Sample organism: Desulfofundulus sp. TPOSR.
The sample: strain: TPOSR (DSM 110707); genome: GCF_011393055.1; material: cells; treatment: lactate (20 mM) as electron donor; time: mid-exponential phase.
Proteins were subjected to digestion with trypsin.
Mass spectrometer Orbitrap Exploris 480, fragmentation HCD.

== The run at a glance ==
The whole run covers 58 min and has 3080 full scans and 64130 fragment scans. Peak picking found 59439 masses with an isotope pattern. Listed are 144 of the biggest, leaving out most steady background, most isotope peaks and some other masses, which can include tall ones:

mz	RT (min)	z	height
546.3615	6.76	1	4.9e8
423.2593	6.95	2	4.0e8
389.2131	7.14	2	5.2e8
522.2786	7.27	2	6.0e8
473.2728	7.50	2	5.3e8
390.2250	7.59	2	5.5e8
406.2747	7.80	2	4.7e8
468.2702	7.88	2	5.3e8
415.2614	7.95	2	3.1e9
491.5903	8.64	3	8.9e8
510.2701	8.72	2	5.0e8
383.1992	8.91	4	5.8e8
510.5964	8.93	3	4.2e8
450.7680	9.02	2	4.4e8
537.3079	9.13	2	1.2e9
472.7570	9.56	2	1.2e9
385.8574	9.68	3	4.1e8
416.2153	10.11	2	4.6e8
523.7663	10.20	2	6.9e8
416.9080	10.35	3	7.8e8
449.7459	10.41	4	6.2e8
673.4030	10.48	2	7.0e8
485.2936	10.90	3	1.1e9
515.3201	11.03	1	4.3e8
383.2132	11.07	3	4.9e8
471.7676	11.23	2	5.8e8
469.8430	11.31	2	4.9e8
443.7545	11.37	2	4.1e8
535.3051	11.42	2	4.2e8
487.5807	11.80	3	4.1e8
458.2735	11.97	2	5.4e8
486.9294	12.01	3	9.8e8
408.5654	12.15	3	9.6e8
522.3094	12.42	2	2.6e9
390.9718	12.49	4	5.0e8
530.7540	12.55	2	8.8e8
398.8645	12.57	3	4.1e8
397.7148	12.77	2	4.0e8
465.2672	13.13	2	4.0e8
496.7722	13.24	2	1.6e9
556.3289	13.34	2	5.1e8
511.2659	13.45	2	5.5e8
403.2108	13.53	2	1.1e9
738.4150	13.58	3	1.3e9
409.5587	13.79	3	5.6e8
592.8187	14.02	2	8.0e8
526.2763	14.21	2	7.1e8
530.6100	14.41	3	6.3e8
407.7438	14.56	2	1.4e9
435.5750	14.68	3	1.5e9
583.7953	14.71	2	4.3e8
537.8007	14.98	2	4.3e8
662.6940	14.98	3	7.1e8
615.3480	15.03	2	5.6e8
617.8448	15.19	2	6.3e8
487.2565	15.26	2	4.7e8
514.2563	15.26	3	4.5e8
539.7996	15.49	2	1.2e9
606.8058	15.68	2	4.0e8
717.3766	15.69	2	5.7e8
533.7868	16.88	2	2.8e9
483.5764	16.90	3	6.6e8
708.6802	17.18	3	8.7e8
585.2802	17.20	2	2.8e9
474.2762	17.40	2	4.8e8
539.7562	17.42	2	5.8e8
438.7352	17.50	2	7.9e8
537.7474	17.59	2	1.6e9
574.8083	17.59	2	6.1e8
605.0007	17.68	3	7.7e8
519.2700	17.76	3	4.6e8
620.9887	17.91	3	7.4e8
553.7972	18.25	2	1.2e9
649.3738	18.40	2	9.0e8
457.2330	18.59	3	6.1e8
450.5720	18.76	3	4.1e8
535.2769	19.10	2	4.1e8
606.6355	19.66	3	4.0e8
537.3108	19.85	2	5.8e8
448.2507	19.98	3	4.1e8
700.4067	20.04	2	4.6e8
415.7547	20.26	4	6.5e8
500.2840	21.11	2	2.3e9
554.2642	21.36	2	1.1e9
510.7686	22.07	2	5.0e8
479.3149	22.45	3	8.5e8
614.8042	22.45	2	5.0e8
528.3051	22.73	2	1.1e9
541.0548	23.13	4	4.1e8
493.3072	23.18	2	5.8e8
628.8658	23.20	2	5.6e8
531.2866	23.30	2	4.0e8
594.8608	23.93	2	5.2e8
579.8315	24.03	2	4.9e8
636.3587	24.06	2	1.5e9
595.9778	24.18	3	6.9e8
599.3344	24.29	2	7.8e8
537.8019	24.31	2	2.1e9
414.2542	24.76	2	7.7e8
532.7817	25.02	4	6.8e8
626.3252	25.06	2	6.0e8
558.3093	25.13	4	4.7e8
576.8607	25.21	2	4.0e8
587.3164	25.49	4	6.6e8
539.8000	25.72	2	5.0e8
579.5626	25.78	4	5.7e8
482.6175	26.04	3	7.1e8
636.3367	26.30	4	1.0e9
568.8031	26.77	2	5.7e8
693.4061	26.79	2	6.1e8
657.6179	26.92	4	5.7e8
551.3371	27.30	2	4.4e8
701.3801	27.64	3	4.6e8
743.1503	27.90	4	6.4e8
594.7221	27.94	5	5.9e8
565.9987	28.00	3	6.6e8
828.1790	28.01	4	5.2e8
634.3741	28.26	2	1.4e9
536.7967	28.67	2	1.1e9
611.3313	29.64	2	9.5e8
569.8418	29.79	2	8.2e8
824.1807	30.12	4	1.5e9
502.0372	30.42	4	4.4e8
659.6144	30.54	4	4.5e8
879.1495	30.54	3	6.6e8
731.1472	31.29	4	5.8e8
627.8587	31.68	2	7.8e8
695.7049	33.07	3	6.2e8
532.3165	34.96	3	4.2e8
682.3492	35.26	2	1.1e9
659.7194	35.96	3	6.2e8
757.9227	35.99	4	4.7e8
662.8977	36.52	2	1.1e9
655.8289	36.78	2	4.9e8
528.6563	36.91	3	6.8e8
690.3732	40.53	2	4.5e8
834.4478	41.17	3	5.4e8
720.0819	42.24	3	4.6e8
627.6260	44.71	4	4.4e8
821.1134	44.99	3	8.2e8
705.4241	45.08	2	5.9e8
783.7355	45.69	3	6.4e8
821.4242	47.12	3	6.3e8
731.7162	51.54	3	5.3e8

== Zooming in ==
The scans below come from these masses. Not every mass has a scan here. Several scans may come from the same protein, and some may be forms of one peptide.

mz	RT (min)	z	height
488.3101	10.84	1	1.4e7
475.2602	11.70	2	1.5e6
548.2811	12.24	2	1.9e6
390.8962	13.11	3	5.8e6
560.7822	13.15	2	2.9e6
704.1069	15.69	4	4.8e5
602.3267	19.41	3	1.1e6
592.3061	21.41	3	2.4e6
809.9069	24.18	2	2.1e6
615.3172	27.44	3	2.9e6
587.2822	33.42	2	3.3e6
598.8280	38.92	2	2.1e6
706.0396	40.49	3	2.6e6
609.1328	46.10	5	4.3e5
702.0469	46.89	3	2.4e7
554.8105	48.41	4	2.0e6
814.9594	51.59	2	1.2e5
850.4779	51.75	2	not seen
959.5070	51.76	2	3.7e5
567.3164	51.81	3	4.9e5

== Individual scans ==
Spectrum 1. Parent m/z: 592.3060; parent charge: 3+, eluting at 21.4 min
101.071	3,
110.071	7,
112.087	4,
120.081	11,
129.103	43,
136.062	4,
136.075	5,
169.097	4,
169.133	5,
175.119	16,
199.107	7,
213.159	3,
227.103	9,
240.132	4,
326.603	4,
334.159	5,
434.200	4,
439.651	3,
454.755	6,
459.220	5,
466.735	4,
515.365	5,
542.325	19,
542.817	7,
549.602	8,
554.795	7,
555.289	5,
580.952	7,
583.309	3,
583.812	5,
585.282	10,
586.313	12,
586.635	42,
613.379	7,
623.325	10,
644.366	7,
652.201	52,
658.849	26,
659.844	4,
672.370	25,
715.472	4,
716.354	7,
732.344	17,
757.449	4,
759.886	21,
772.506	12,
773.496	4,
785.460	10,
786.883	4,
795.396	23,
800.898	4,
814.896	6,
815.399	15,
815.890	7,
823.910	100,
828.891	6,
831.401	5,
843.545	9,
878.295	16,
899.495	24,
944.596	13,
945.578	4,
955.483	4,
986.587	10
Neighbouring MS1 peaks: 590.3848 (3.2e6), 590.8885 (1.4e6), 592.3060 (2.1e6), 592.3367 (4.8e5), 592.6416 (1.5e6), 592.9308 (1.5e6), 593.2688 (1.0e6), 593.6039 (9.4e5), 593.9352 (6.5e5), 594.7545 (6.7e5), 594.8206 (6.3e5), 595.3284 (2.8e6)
Identified fragments: y1 (175.12); y7²⁺ (454.76); y9²⁺ (554.80); y10²⁺ (623.33); y11²⁺ (658.85); y12²⁺ (716.35); y13²⁺ (759.89); y14²⁺ (795.40); y15²⁺ (823.91); b5 (459.22); b7²⁺ (334.16); b9²⁺ (434.20); b15²⁺ (800.90); y5-NH3 (613.38); y14-NH3²⁺ (786.88); y15-H2O²⁺ (814.90); y15-NH3²⁺ (815.40); b2-NH3 (169.10); b3-NH3 (240.13); p-H2O³⁺ (586.31); p-NH3³⁺ (586.64); int(LV) (213.16); imm H (110.07); imm R-NH3 (112.09); imm F (120.08)
Interpretation: KGASDAHAEFMSLVRR
Certainty: confident
Alternatives: none
From: M18 family aminopeptidase (SAMN02745219_00808, A0A1M6D3I5, Desulfofundulus thermosubterraneus)

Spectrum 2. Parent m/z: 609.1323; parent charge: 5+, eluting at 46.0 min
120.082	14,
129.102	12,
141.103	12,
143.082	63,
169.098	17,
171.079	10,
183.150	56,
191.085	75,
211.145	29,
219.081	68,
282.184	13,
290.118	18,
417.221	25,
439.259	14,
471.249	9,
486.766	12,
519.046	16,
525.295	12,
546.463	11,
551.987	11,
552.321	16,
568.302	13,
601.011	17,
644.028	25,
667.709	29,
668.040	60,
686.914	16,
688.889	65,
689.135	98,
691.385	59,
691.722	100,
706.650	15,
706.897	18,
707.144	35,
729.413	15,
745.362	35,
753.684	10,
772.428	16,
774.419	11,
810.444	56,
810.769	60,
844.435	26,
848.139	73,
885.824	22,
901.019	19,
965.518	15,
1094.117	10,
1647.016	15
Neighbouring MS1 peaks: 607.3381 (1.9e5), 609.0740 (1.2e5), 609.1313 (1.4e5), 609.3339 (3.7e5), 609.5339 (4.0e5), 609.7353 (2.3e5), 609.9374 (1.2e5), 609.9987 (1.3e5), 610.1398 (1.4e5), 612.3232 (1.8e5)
Identified fragments: y3 (417.22); y6 (745.36); y7 (844.44); y8²⁺ (486.77); y15³⁺ (551.99); y16²⁺ (901.02); y16³⁺ (601.01); y17²⁺ (965.52); y17³⁺ (644.03); y18³⁺ (667.71); y19³⁺ (691.39); y22³⁺ (810.44); y23³⁺ (848.14); y24³⁺ (885.82); b2 (219.08); b3 (290.12); a2 (191.09); int(AP-CO) (141.10); int(AA) (143.08); int(AP) (169.10); int(PI-CO) (183.15); int(PI) (211.15); int(API) (282.18); int(PIID) (439.26); int(IIDE) (471.25); int(PIIDE) (568.30); imm F (120.08); y15³⁺+i (552.32); y18³⁺+i (668.04); y19³⁺+i (691.72)
Interpretation: SMAPIIDELAAEFAGRVKVAKVNVDQNR
Certainty: confident
Alternatives: none
From: Thioredoxin (SAMN02745219_02270, A0A1M6ICE5, Desulfofundulus thermosubterraneus)

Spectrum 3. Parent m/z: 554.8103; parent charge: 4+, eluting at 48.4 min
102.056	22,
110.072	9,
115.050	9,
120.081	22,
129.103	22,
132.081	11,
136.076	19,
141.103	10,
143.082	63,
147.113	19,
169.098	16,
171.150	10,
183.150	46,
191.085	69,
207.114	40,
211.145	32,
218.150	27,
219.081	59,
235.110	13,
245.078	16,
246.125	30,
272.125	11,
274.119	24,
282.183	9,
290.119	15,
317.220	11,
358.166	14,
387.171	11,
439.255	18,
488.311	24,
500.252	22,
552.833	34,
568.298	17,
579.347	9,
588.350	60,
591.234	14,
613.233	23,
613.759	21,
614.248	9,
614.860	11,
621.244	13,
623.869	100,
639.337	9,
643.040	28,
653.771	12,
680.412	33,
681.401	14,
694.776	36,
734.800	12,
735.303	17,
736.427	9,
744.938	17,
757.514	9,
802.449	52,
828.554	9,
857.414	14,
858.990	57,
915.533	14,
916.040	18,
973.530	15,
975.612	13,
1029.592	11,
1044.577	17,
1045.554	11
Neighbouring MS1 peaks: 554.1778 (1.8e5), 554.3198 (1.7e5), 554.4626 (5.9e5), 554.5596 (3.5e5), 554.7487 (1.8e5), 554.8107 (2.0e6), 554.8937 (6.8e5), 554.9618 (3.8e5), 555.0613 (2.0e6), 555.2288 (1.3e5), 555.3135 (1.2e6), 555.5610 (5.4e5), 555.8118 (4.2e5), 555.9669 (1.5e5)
Relative to scan 2, the neutral mass is about 825.41 Da lighter. Recurring here: that scan's b2 and b3. Moved by the same mass, divided by the ion's charge: that scan's y16²⁺ to 488.31 (y9²⁺ here).
Identified fragments: y1 (147.11); y2 (218.15); y3 (317.22); y7 (757.51); y8 (828.55); y9 (975.61); y9²⁺ (488.31); y10²⁺ (552.83); y11²⁺ (588.35); y12²⁺ (623.87); y13²⁺ (680.41); y14²⁺ (744.94); y15²⁺ (802.45); y16²⁺ (858.99); y17²⁺ (915.53); y18³⁺ (643.04); b2 (219.08); b3 (290.12); b4 (387.17); b5 (500.25); b8 (857.41); y1-H2O (129.10); y11-H2O²⁺ (579.35); y12-H2O²⁺ (614.86); y14-NH3²⁺ (736.43); a2 (191.09); int(AP-CO) (141.10); int(AA) (143.08); int(AP) (169.10); int(PI-CO) (183.15); int(PI) (211.15); int(DE) (245.08); int(AAE) (272.13); int(API) (282.18); int(PIID) (439.26); int(PIIDE) (568.30); imm E (102.06); imm F (120.08); y17²⁺+i (916.04)
Interpretation: SMAPIIDELAAEFAGRVKVAK
Certainty: confident
Alternatives: none
From: Thioredoxin (SAMN02745219_02270, A0A1M6ICE5, Desulfofundulus thermosubterraneus)

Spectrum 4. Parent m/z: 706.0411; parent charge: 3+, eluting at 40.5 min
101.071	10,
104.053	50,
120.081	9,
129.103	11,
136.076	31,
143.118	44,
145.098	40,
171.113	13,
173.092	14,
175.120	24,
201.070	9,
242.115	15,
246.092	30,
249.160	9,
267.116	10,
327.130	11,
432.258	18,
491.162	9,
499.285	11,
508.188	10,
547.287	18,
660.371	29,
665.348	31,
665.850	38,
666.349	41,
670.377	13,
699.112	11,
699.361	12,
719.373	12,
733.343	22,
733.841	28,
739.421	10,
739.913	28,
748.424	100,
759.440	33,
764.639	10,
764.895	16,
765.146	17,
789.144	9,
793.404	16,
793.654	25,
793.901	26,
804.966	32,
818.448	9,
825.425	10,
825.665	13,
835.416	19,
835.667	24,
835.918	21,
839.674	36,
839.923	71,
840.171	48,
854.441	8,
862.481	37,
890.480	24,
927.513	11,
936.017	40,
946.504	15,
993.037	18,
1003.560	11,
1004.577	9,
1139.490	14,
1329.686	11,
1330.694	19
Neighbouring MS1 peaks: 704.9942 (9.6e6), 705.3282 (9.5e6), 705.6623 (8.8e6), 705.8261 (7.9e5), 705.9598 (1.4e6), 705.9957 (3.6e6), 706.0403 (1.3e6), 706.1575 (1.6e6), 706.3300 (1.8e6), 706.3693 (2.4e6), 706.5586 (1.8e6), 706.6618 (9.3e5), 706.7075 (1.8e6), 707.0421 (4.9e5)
Identified fragments: y1 (175.12); y12²⁺ (748.42); y13²⁺ (804.97); y14²⁺ (862.48); y15²⁺ (936.02); y16²⁺ (993.04); b2 (246.09); b4 (508.19); y12-H2O²⁺ (739.42); y12-NH3²⁺ (739.91); b4-NH3 (491.16); imm Q (101.07); imm M (104.05); imm F (120.08)
Interpretation: MNFDLPEELQDIRRLAR
Certainty: fairly confident
Alternatives: none
From: Glutaryl-CoA dehydrogenase (Non-decarboxylating) (SAMN02745219_00003, A0A1M6A4N6, Desulfofundulus thermosubterraneus)

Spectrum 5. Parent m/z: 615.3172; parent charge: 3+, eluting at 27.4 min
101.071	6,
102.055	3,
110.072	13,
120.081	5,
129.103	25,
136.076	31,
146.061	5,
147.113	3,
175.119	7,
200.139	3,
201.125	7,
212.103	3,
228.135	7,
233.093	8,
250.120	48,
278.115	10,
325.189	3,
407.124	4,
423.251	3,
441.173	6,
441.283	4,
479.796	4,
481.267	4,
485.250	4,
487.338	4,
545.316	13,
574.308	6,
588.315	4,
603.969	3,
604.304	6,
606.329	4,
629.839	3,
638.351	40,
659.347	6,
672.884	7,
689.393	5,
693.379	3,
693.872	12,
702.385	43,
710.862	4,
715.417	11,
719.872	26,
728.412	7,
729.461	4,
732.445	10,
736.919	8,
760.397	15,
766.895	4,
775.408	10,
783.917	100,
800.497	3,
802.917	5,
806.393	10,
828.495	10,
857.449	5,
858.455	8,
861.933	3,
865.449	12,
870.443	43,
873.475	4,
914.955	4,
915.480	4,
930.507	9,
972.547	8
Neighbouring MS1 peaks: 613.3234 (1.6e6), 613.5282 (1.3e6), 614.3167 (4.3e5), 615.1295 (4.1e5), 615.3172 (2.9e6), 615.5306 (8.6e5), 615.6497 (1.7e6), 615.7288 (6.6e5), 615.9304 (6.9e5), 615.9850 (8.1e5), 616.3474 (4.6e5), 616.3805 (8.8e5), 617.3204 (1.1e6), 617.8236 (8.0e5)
Identified fragments: y1 (147.11); y6 (689.39); y7²⁺ (423.25); y8²⁺ (479.80); y9²⁺ (545.32); y10²⁺ (638.35); y11²⁺ (702.39); y12²⁺ (783.92); y13²⁺ (865.45); b2 (278.12); b3 (441.17); y1-H2O (129.10); y3-NH3²⁺ (200.14); y10-NH3²⁺ (629.84); y11-H2O²⁺ (693.38); y11-NH3²⁺ (693.87); y12-NH3²⁺ (775.41); a2 (250.12); int(SL) (201.13); imm Q (101.07); imm E (102.06); imm Y (136.08)
Interpretation: NYYQWMLRGESLRK
Certainty: confident
Alternatives: none
From: Homing endonuclease LAGLIDADG domain-containing protein (SAMN02745219_00802, A0A1M6D2X2, Desulfofundulus thermosubterraneus)

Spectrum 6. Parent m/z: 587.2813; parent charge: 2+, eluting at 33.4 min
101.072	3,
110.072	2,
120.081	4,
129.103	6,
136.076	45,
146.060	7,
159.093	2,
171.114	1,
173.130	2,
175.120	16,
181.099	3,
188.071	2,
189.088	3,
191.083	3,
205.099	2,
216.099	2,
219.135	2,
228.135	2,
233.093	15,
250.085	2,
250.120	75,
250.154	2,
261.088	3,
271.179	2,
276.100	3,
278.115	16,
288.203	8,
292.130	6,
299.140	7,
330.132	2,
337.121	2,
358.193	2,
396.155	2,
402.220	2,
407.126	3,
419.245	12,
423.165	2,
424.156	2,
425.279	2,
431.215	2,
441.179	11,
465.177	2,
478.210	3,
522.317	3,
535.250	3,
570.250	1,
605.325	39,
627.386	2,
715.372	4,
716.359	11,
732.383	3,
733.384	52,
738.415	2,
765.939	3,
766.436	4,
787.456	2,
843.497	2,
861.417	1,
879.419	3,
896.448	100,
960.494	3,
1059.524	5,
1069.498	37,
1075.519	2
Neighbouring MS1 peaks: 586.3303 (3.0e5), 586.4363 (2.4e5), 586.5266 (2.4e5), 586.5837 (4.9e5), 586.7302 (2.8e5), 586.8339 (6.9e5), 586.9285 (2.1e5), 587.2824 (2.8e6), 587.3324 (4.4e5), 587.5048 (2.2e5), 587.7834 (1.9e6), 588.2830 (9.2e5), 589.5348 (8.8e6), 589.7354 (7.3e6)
Identified fragments: y1 (175.12); y2 (288.20); y3 (419.25); y4 (605.33); y5 (733.38); y6 (896.45); b2 (278.12); b3 (441.18); y2-NH3 (271.18); y3-NH3 (402.22); y5-NH3 (716.36); y6-NH3 (879.42); b2-NH3 (261.09); b3-H2O (423.17); b3-NH3 (424.16); a2 (250.12); int(YQ) (292.13); int(WML) (431.22); int(YQW) (478.21); imm Q (101.07); imm Y (136.08); imm W (159.09)
Interpretation: NYYQWMLR
Certainty: confident
Alternatives: none
From: Homing endonuclease LAGLIDADG domain-containing protein (SAMN02745219_00802, A0A1M6D2X2, Desulfofundulus thermosubterraneus)

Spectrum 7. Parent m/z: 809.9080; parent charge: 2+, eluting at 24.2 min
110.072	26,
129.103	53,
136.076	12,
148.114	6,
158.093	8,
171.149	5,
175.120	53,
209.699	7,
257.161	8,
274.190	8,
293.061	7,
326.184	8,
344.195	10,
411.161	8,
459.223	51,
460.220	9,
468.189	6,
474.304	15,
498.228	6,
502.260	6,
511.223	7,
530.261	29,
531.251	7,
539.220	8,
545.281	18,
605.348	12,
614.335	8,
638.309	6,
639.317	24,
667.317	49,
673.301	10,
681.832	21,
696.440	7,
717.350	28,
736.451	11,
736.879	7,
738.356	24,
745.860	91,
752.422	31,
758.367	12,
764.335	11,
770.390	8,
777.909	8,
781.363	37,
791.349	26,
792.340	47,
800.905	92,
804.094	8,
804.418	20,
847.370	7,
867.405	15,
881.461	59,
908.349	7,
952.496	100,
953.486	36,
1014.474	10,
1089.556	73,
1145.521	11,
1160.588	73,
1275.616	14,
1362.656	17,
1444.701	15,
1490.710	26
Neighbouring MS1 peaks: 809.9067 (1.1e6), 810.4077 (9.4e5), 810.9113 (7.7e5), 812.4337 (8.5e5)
Relative to scan 1, the neutral mass is about 156.09 Da lighter. Recurring here: scan 1's b5 and y1. Shifted by that mass, divided by the ion's charge: scan 1's y10²⁺ to 545.28 (y9²⁺ here), y12²⁺ to 638.31 (y11²⁺ here), y13²⁺ to 681.83 (y12²⁺ here), y14²⁺ to 717.35 (y13²⁺ here), y15²⁺ to 745.86 (y14²⁺ here).
Identified fragments: y1 (175.12); y2 (274.19); y4 (474.30); y5 (605.35); y6 (752.42); y7 (881.46); y8 (952.50); y9 (1089.56); y9²⁺ (545.28); y10 (1160.59); y11 (1275.62); y11²⁺ (638.31); y12 (1362.66); y12²⁺ (681.83); y13²⁺ (717.35); y14 (1490.71); y14²⁺ (745.86); b3 (257.16); b4 (344.20); b5 (459.22); b6 (530.26); b7 (667.32); b8 (738.36); b9 (867.41); b10 (1014.47); b11 (1145.52); b14 (1444.70); y1-NH3 (158.09); b4-H2O (326.18); p-H2O²⁺ (800.91); int(SDAH) (411.16); imm H (110.07)
Interpretation: KGASDAHAEFMSLVR
Certainty: confident
Alternatives: none
From: M18 family aminopeptidase (SAMN02745219_00808, A0A1M6D3I5, Desulfofundulus thermosubterraneus)

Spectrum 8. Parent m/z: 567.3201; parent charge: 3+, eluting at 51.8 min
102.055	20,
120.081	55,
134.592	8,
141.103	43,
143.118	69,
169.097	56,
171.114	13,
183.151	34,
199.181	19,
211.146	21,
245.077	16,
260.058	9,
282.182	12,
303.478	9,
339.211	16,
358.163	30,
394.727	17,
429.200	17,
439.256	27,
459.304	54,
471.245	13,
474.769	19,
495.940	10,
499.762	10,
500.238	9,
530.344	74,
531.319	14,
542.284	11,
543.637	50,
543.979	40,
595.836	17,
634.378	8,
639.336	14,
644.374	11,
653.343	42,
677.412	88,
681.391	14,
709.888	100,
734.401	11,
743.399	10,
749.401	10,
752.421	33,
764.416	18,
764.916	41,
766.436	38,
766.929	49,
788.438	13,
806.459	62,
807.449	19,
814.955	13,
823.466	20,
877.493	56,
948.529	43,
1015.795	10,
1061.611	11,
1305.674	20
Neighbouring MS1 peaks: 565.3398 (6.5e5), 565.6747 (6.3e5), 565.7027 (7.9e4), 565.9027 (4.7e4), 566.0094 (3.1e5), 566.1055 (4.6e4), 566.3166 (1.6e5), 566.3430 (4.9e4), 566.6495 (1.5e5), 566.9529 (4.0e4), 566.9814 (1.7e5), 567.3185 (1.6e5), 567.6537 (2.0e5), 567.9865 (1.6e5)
Identified fragments: y4 (459.30); y5 (530.34); y6 (677.41); y6²⁺ (339.21); y7 (806.46); y8 (877.49); y8²⁺ (439.26); y9 (948.53); y9²⁺ (474.77); y10 (1061.61); y10²⁺ (531.32); y11²⁺ (595.84); y12 (1305.67); y12²⁺ (653.34); y13²⁺ (709.89); y14²⁺ (766.44); y15²⁺ (814.96); y15³⁺ (543.64); b2 (169.10); b3 (282.18); b6 (639.34); b7 (752.42); b8 (823.47); y7-H2O (788.44); y7-H2O²⁺ (394.73); b7-H2O (734.40); a2 (141.10); int(PI-CO) (183.15); int(PI) (211.15); int(DE) (245.08); int(IDE) (358.16); int(DELA) (429.20); int(IIDE) (471.25); imm E (102.06); imm F (120.08)
Interpretation: APIIDELAAEFAGRVK
Certainty: confident
Alternatives: none
From: Thioredoxin (SAMN02745219_02270, A0A1M6ICE5, Desulfofundulus thermosubterraneus)

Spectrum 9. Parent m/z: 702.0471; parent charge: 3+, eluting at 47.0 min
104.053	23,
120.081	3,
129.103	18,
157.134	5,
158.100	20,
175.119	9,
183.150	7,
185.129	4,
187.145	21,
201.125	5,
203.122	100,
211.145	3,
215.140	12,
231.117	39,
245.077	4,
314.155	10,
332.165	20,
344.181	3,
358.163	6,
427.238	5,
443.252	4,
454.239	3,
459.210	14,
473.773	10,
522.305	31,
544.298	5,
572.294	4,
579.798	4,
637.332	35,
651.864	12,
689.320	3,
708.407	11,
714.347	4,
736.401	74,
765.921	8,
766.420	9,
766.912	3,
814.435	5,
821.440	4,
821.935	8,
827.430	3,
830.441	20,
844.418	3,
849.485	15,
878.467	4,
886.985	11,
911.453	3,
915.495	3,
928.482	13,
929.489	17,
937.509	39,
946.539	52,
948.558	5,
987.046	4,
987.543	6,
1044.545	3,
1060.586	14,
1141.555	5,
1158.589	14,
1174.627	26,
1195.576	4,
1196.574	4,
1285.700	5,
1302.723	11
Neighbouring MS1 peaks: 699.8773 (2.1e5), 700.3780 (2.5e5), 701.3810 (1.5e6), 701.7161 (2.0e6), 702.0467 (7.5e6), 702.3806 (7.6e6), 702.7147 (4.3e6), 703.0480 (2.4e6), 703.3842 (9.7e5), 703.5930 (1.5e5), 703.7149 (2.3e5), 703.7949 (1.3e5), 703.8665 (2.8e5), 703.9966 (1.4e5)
Identified fragments: nothing assigned
Interpretation: no reliable match

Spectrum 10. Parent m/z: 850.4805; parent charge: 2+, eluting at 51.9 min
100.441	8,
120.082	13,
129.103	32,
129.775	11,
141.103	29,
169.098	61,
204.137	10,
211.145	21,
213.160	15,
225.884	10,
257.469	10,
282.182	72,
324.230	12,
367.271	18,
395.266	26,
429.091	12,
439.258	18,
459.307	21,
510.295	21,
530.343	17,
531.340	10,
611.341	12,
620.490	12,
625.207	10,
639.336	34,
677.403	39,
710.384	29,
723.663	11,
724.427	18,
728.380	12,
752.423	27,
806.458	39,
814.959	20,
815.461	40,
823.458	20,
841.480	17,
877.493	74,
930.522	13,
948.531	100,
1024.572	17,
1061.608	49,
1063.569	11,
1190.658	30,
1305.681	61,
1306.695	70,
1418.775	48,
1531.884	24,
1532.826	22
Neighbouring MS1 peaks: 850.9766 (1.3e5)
The same neutral mass as scan 8, at another charge and at about the same time. The peaks in common include that scan's y5, y6, y7, y8, y9, y10, y12 and y15²⁺.
Identified fragments: y4 (459.31); y5 (530.34); y6 (677.40); y7 (806.46); y8 (877.49); y9 (948.53); y10 (1061.61); y11 (1190.66); y12 (1305.68); y13 (1418.78); y15²⁺ (814.96); b2 (169.10); b3 (282.18); b4 (395.27); b5 (510.30); b6 (639.34); b7 (752.42); b8 (823.46); y1-H2O (129.10); y9-H2O (930.52); a2 (141.10); a4 (367.27); a6 (611.34); a7 (724.43); p-H2O²⁺ (841.48); int(PI) (211.15); int(PII) (324.23); int(PIID) (439.26); imm F (120.08); y12+i (1306.70)
Interpretation: APIIDELAAEFAGRVK
Certainty: confident
Alternatives: none
From: Thioredoxin (SAMN02745219_02270, A0A1M6ICE5, Desulfofundulus thermosubterraneus)

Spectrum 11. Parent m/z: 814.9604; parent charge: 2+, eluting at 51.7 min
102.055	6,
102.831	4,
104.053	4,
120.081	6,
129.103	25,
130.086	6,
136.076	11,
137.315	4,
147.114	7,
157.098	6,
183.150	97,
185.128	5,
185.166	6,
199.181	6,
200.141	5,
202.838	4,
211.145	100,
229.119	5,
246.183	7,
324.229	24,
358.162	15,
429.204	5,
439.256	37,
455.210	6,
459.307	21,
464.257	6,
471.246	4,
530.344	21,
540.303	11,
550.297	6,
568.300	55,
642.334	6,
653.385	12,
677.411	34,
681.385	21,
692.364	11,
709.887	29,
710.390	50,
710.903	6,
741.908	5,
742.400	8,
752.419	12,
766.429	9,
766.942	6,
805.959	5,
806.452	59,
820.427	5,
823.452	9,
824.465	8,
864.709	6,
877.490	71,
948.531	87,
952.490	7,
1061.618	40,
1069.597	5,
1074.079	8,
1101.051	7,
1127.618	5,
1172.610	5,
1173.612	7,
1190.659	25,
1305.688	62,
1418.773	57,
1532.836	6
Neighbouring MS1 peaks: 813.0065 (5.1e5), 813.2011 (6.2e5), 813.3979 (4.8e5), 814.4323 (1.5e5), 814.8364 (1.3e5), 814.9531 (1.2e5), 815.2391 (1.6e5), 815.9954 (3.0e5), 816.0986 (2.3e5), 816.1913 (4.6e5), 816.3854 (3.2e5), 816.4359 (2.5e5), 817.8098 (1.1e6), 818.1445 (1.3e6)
Compared with scan 8, the neutral mass is about 71.03 Da lighter. Recurring here: that scan's y6, y7, y8, y9, y10, y12, y13²⁺ and y14²⁺. Moved by the same mass: scan 8's b3 to 211.15 (b2 here), b6 to 568.30 (b5 here), b7 to 681.39 (b6 here), b8 to 752.42 (b7 here).
Identified fragments: y1 (147.11); y2 (246.18); y4 (459.31); y5 (530.34); y6 (677.41); y7 (806.45); y8 (877.49); y9 (948.53); y10 (1061.62); y11 (1190.66); y12 (1305.69); y13 (1418.77); y13²⁺ (709.89); y14²⁺ (766.43); b2 (211.15); b3 (324.23); b4 (439.26); b5 (568.30); b6 (681.39); b7 (752.42); b8 (823.45); b9 (952.49); b13²⁺ (692.36); b14²⁺ (741.91); y1-H2O (129.10); y1-NH3 (130.09); b5-H2O (550.30); a2 (183.15); a5 (540.30); p-H2O²⁺ (805.96); int(LA) (185.13); int(ID) (229.12); int(IDE) (358.16); int(IIDE) (471.25); imm E (102.06); imm F (120.08)
Interpretation: PIIDELAAEFAGRVK
Certainty: confident
Alternatives: none
From: Thioredoxin (SAMN02745219_02270, A0A1M6ICE5, Desulfofundulus thermosubterraneus)

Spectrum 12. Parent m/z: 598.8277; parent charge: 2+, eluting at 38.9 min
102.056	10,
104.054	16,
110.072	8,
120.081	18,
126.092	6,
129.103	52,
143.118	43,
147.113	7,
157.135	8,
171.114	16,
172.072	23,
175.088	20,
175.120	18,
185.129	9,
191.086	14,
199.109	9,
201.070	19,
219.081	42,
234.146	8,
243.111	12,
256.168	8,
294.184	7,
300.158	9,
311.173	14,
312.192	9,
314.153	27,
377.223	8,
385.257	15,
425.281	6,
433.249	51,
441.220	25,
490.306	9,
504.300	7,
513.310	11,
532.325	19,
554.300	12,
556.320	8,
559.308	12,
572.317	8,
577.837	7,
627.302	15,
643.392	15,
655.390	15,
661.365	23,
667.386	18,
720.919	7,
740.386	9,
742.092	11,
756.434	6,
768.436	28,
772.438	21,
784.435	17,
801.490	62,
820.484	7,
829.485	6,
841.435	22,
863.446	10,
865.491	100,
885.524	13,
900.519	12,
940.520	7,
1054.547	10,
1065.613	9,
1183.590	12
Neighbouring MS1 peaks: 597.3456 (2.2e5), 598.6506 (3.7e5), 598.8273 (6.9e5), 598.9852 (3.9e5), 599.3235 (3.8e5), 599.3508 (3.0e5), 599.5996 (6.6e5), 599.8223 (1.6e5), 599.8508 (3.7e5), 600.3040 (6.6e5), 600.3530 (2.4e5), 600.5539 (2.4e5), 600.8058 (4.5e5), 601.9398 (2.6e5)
Identified fragments: y1 (147.11); y2 (294.18); y3 (441.22); y4 (554.30); y5 (667.39); y6 (768.44); y7 (865.49); y7²⁺ (433.25); y9 (1065.61); b2 (219.08); b7 (756.43); y1-H2O (129.10); y3-CH4SO (377.22); y4-CH4SO (490.31); y7-CH4SO (801.49); b2-H2O (201.07); b3-H2O (314.15); a2 (191.09); int(IPT) (312.19); int(IPTL) (425.28); int(PTLIM[Oxidation]) (572.32); imm M (104.05); imm F (120.08)
Interpretation: MSIPTLIM[Oxidation]FK
Certainty: confident
Alternatives: none
From: Thioredoxin (SAMN02745219_02270, A0A1M6ICE5, Desulfofundulus thermosubterraneus)

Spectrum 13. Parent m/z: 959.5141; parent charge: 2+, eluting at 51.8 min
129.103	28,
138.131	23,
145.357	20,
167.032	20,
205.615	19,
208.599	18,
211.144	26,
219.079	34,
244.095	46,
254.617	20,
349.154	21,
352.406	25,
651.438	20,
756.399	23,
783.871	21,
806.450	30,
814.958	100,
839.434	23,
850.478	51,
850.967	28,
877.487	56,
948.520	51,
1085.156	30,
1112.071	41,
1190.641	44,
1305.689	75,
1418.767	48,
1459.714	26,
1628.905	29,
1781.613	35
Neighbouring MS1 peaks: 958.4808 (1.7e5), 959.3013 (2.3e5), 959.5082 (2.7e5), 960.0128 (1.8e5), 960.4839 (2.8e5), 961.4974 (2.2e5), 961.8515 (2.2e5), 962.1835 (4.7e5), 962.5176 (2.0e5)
Compared with scan 10, this peptide measures about 218.07 Da heavier. Shared peaks include scan 10's y7, y8, y9, y11, y12, y13 and y15²⁺.
Identified fragments: y7 (806.45); y8 (877.49); y9 (948.52); y11 (1190.64); y12 (1305.69); y13 (1418.77); y15 (1628.91); y15²⁺ (814.96); y16²⁺ (850.48); b2 (219.08); b14 (1459.71); y1-H2O (129.10); int(PI) (211.14)
Interpretation: SMAPIIDELAAEFAGRVK
Certainty: confident
Alternatives: none
From: Thioredoxin (SAMN02745219_02270, A0A1M6ICE5, Desulfofundulus thermosubterraneus)

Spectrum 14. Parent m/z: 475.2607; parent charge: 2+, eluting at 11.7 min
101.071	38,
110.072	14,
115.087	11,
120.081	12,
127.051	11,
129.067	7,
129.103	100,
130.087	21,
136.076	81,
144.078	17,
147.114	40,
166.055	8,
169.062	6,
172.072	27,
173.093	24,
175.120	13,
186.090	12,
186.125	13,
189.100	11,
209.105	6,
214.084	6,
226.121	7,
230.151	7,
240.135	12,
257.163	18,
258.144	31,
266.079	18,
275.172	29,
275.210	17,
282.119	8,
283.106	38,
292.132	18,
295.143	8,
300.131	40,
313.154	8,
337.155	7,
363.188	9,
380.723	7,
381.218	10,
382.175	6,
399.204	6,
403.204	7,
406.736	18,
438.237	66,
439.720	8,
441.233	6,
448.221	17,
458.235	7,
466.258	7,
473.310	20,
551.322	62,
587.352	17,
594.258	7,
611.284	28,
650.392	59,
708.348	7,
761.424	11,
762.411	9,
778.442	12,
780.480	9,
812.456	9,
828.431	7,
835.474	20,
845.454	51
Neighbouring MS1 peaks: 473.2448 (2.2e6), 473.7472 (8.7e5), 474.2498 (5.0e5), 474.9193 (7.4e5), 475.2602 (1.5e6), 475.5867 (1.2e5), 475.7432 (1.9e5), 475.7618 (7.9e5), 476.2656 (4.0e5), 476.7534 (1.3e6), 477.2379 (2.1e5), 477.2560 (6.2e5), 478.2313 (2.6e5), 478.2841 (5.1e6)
Identified fragments: y1 (147.11); y2 (275.17); y3 (438.24); y4 (551.32); y5 (650.39); y6 (778.44); y7 (835.47); b2 (172.07); b3 (300.13); b4 (399.20); y1-H2O (129.10); y1-NH3 (130.09); y2-H2O (257.16); y2-NH3 (258.14); y6-NH3 (761.42); y6-NH3²⁺ (381.22); b3-H2O (282.12); b3-NH3 (283.11); b4-NH3 (382.18); a2 (144.08); p-H2O²⁺ (466.26); int(GQ) (186.09); int(YQ) (292.13); imm Q (101.07); imm Y (136.08)
Interpretation: NGQVLYQK
Certainty: confident
Alternatives: none
From: serine-type D-Ala-D-Ala carboxypeptidase (SAMN02745219_00621, A0A1M6CBR9, Desulfofundulus thermosubterraneus)

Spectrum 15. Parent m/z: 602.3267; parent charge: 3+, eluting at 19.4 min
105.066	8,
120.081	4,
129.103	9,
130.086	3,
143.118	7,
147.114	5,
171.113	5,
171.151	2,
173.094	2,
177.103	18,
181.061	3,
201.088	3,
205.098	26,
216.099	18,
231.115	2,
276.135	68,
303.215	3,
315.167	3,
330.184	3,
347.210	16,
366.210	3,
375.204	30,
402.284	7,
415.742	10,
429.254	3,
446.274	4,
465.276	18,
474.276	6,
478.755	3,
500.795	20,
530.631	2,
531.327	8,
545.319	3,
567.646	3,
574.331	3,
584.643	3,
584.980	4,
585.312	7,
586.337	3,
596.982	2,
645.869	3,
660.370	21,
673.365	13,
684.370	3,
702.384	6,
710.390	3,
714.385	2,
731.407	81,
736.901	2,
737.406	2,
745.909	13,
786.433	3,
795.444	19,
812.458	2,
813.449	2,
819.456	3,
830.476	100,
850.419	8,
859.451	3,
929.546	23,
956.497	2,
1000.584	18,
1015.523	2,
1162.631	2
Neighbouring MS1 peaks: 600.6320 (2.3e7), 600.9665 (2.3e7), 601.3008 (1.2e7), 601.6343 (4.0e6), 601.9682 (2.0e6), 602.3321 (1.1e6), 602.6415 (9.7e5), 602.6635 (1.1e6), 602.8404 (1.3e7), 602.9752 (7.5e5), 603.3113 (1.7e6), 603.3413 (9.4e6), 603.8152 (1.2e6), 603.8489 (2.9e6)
Identified fragments: y1 (147.11); y2 (303.22); y3 (402.28); y4 (531.33); y5 (660.37); y6 (731.41); y6²⁺ (366.21); y7 (830.48); y7²⁺ (415.74); y8 (929.55); y8²⁺ (465.28); y9 (1000.58); y9²⁺ (500.80); y10²⁺ (574.33); y1-H2O (129.10); y1-NH3 (130.09); y6-NH3 (714.39); y7-H2O (812.46); y7-NH3 (813.45); int(AV-CO) (143.12); int(AV) (171.11); int(AE-CO) (173.09); int(GF-CO) (177.10); int(AE) (201.09); int(GF) (205.10); int(GFA) (276.14); int(GFAV) (375.20); imm F (120.08)
Interpretation: AGEQGRGFAVVAEEVRK isolated at M+2
Certainty: confident
Alternatives: none
From: Methyl-accepting chemotaxis protein (SAMN02745219_01764, A0A1M6GK84, Desulfofundulus thermosubterraneus)

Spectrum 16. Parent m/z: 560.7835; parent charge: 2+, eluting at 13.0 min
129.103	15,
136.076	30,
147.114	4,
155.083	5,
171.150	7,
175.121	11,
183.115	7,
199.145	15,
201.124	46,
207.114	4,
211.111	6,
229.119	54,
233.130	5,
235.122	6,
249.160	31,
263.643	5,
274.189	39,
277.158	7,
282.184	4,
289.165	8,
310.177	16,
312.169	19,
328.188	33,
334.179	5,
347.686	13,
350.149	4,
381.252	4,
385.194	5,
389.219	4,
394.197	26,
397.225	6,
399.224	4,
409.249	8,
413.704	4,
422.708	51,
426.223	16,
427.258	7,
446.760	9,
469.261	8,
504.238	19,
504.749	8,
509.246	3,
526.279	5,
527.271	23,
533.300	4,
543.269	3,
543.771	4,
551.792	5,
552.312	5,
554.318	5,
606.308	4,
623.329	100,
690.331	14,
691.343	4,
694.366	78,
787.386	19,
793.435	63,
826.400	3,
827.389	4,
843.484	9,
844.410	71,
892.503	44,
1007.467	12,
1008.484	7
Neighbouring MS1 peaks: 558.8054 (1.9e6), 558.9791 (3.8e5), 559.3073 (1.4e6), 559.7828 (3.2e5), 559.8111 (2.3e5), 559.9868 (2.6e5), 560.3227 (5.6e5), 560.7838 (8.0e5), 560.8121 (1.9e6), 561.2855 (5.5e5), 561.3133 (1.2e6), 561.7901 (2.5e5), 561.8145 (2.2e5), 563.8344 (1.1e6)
Identified fragments: y1 (175.12); y3 (289.17); y4 (426.22); y5 (527.27); y6 (690.33); y7 (787.39); y7²⁺ (394.20); y8 (844.41); y8²⁺ (422.71); y9 (1007.47); y9²⁺ (504.24); b2 (277.16); b3 (334.18); y7-H2O²⁺ (385.19); y8-H2O (826.40); y8-NH3 (827.39); y8-H2O²⁺ (413.70); a2 (249.16); imm Y (136.08)
Interpretation: LYGPYTHGGR
Certainty: confident
Alternatives: none
From: Homing endonuclease LAGLIDADG domain-containing protein (SAMN02745219_00802, A0A1M6D2X2, Desulfofundulus thermosubterraneus)

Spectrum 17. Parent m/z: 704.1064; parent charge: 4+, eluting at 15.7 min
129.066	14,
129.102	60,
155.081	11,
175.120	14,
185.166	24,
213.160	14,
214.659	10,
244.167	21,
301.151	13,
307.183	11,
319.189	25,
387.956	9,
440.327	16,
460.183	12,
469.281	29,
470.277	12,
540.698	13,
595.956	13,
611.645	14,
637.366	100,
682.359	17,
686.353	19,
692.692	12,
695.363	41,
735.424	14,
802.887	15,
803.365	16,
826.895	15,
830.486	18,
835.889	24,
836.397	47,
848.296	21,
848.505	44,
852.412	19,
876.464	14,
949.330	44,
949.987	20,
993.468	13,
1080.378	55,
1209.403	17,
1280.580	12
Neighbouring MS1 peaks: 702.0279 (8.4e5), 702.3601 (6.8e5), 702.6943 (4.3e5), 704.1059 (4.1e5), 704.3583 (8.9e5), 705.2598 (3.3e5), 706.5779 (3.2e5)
Identified fragments: nothing assigned
Interpretation: no peptide assigned

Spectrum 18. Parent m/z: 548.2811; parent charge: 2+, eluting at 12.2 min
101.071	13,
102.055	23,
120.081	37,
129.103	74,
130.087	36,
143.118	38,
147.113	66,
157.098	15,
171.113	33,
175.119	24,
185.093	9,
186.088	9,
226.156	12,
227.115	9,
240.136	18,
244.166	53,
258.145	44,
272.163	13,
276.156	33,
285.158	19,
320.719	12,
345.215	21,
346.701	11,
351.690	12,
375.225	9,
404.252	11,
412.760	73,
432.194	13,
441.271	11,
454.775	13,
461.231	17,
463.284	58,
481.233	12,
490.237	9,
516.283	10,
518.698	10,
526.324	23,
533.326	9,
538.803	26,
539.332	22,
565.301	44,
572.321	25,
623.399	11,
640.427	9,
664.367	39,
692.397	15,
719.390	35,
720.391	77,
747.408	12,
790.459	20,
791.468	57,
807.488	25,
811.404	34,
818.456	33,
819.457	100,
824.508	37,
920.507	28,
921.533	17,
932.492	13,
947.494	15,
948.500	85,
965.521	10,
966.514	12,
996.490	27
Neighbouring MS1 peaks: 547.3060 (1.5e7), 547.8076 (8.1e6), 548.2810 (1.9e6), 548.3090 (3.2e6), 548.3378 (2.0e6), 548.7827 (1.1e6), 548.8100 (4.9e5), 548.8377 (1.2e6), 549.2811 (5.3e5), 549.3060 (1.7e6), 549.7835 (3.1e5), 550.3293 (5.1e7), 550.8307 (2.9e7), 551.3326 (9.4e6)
Identified fragments: y1 (147.11); y2 (244.17); y3 (345.22); y5 (565.30); y6 (664.37); y7 (811.40); y9 (996.49); b2 (157.10); b3 (285.16); b4 (432.19); y1-NH3 (130.09); y2-H2O (226.16); y7-CH4SO (747.41); y8-H2O²⁺ (461.23); y9-CH4SO (932.49); y9-NH3²⁺ (490.24); a2 (129.10); p-CH4SO²⁺ (516.28); imm Q (101.07)
Interpretation: VGQM[Oxidation]VGYTPK
Certainty: confident
Alternatives: none
From: Thioredoxin (SAMN02745219_02270, A0A1M6ICE5, Desulfofundulus thermosubterraneus)

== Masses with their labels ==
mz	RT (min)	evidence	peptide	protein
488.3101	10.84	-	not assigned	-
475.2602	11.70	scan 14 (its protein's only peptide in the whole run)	NGQVLYQK	serine-type D-Ala-D-Ala carboxypeptidase (A0A1M6CBR9) (rests on one peptide)
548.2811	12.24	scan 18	VGQM[Oxidation]VGYTPK	Thioredoxin (A0A1M6ICE5)
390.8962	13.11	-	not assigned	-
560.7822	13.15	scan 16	LYGPYTHGGR	Homing endonuclease LAGLIDADG domain-containing protein (A0A1M6D2X2)
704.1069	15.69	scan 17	not assigned	-
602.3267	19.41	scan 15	AGEQGRGFAVVAEEVRK isolated at M+2	Methyl-accepting chemotaxis protein (A0A1M6GK84)
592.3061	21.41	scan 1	KGASDAHAEFMSLVRR	M18 family aminopeptidase (A0A1M6D3I5)
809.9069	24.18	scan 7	KGASDAHAEFMSLVR	M18 family aminopeptidase (A0A1M6D3I5)
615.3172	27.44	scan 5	NYYQWMLRGESLRK	Homing endonuclease LAGLIDADG domain-containing protein (A0A1M6D2X2)
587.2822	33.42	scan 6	NYYQWMLR	Homing endonuclease LAGLIDADG domain-containing protein (A0A1M6D2X2)
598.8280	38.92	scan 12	MSIPTLIM[Oxidation]FK	Thioredoxin (A0A1M6ICE5)
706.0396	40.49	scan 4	MNFDLPEELQDIRRLAR	Glutaryl-CoA dehydrogenase (Non-decarboxylating) (A0A1M6A4N6)
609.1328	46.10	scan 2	SMAPIIDELAAEFAGRVKVAKVNVDQNR	Thioredoxin (A0A1M6ICE5)
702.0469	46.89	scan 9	not assigned	-
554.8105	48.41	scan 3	SMAPIIDELAAEFAGRVKVAK	Thioredoxin (A0A1M6ICE5)
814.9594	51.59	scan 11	PIIDELAAEFAGRVK	Thioredoxin (A0A1M6ICE5)
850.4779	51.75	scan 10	APIIDELAAEFAGRVK	Thioredoxin (A0A1M6ICE5)
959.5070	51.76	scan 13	SMAPIIDELAAEFAGRVK	Thioredoxin (A0A1M6ICE5)
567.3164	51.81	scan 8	APIIDELAAEFAGRVK	Thioredoxin (A0A1M6ICE5)

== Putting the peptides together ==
- Scans 1 and 7: 2 peptides of M18 family aminopeptidase (SAMN02745219_00808, A0A1M6D3I5, Desulfofundulus thermosubterraneus). These scans cover residues 378-393 of its 464 residues.
- Scans 2, 3, 8, 10, 11, 12, 13 and 18: 7 peptides of Thioredoxin (SAMN02745219_02270, A0A1M6ICE5, Desulfofundulus thermosubterraneus). These scans cover residues 35-62, 71-80 and 85-94 of its 105 residues.
- Scans 5, 6 and 16: 3 peptides of Homing endonuclease LAGLIDADG domain-containing protein (SAMN02745219_00802, A0A1M6D2X2, Desulfofundulus thermosubterraneus). These scans cover residues 52-75 of its 151 residues.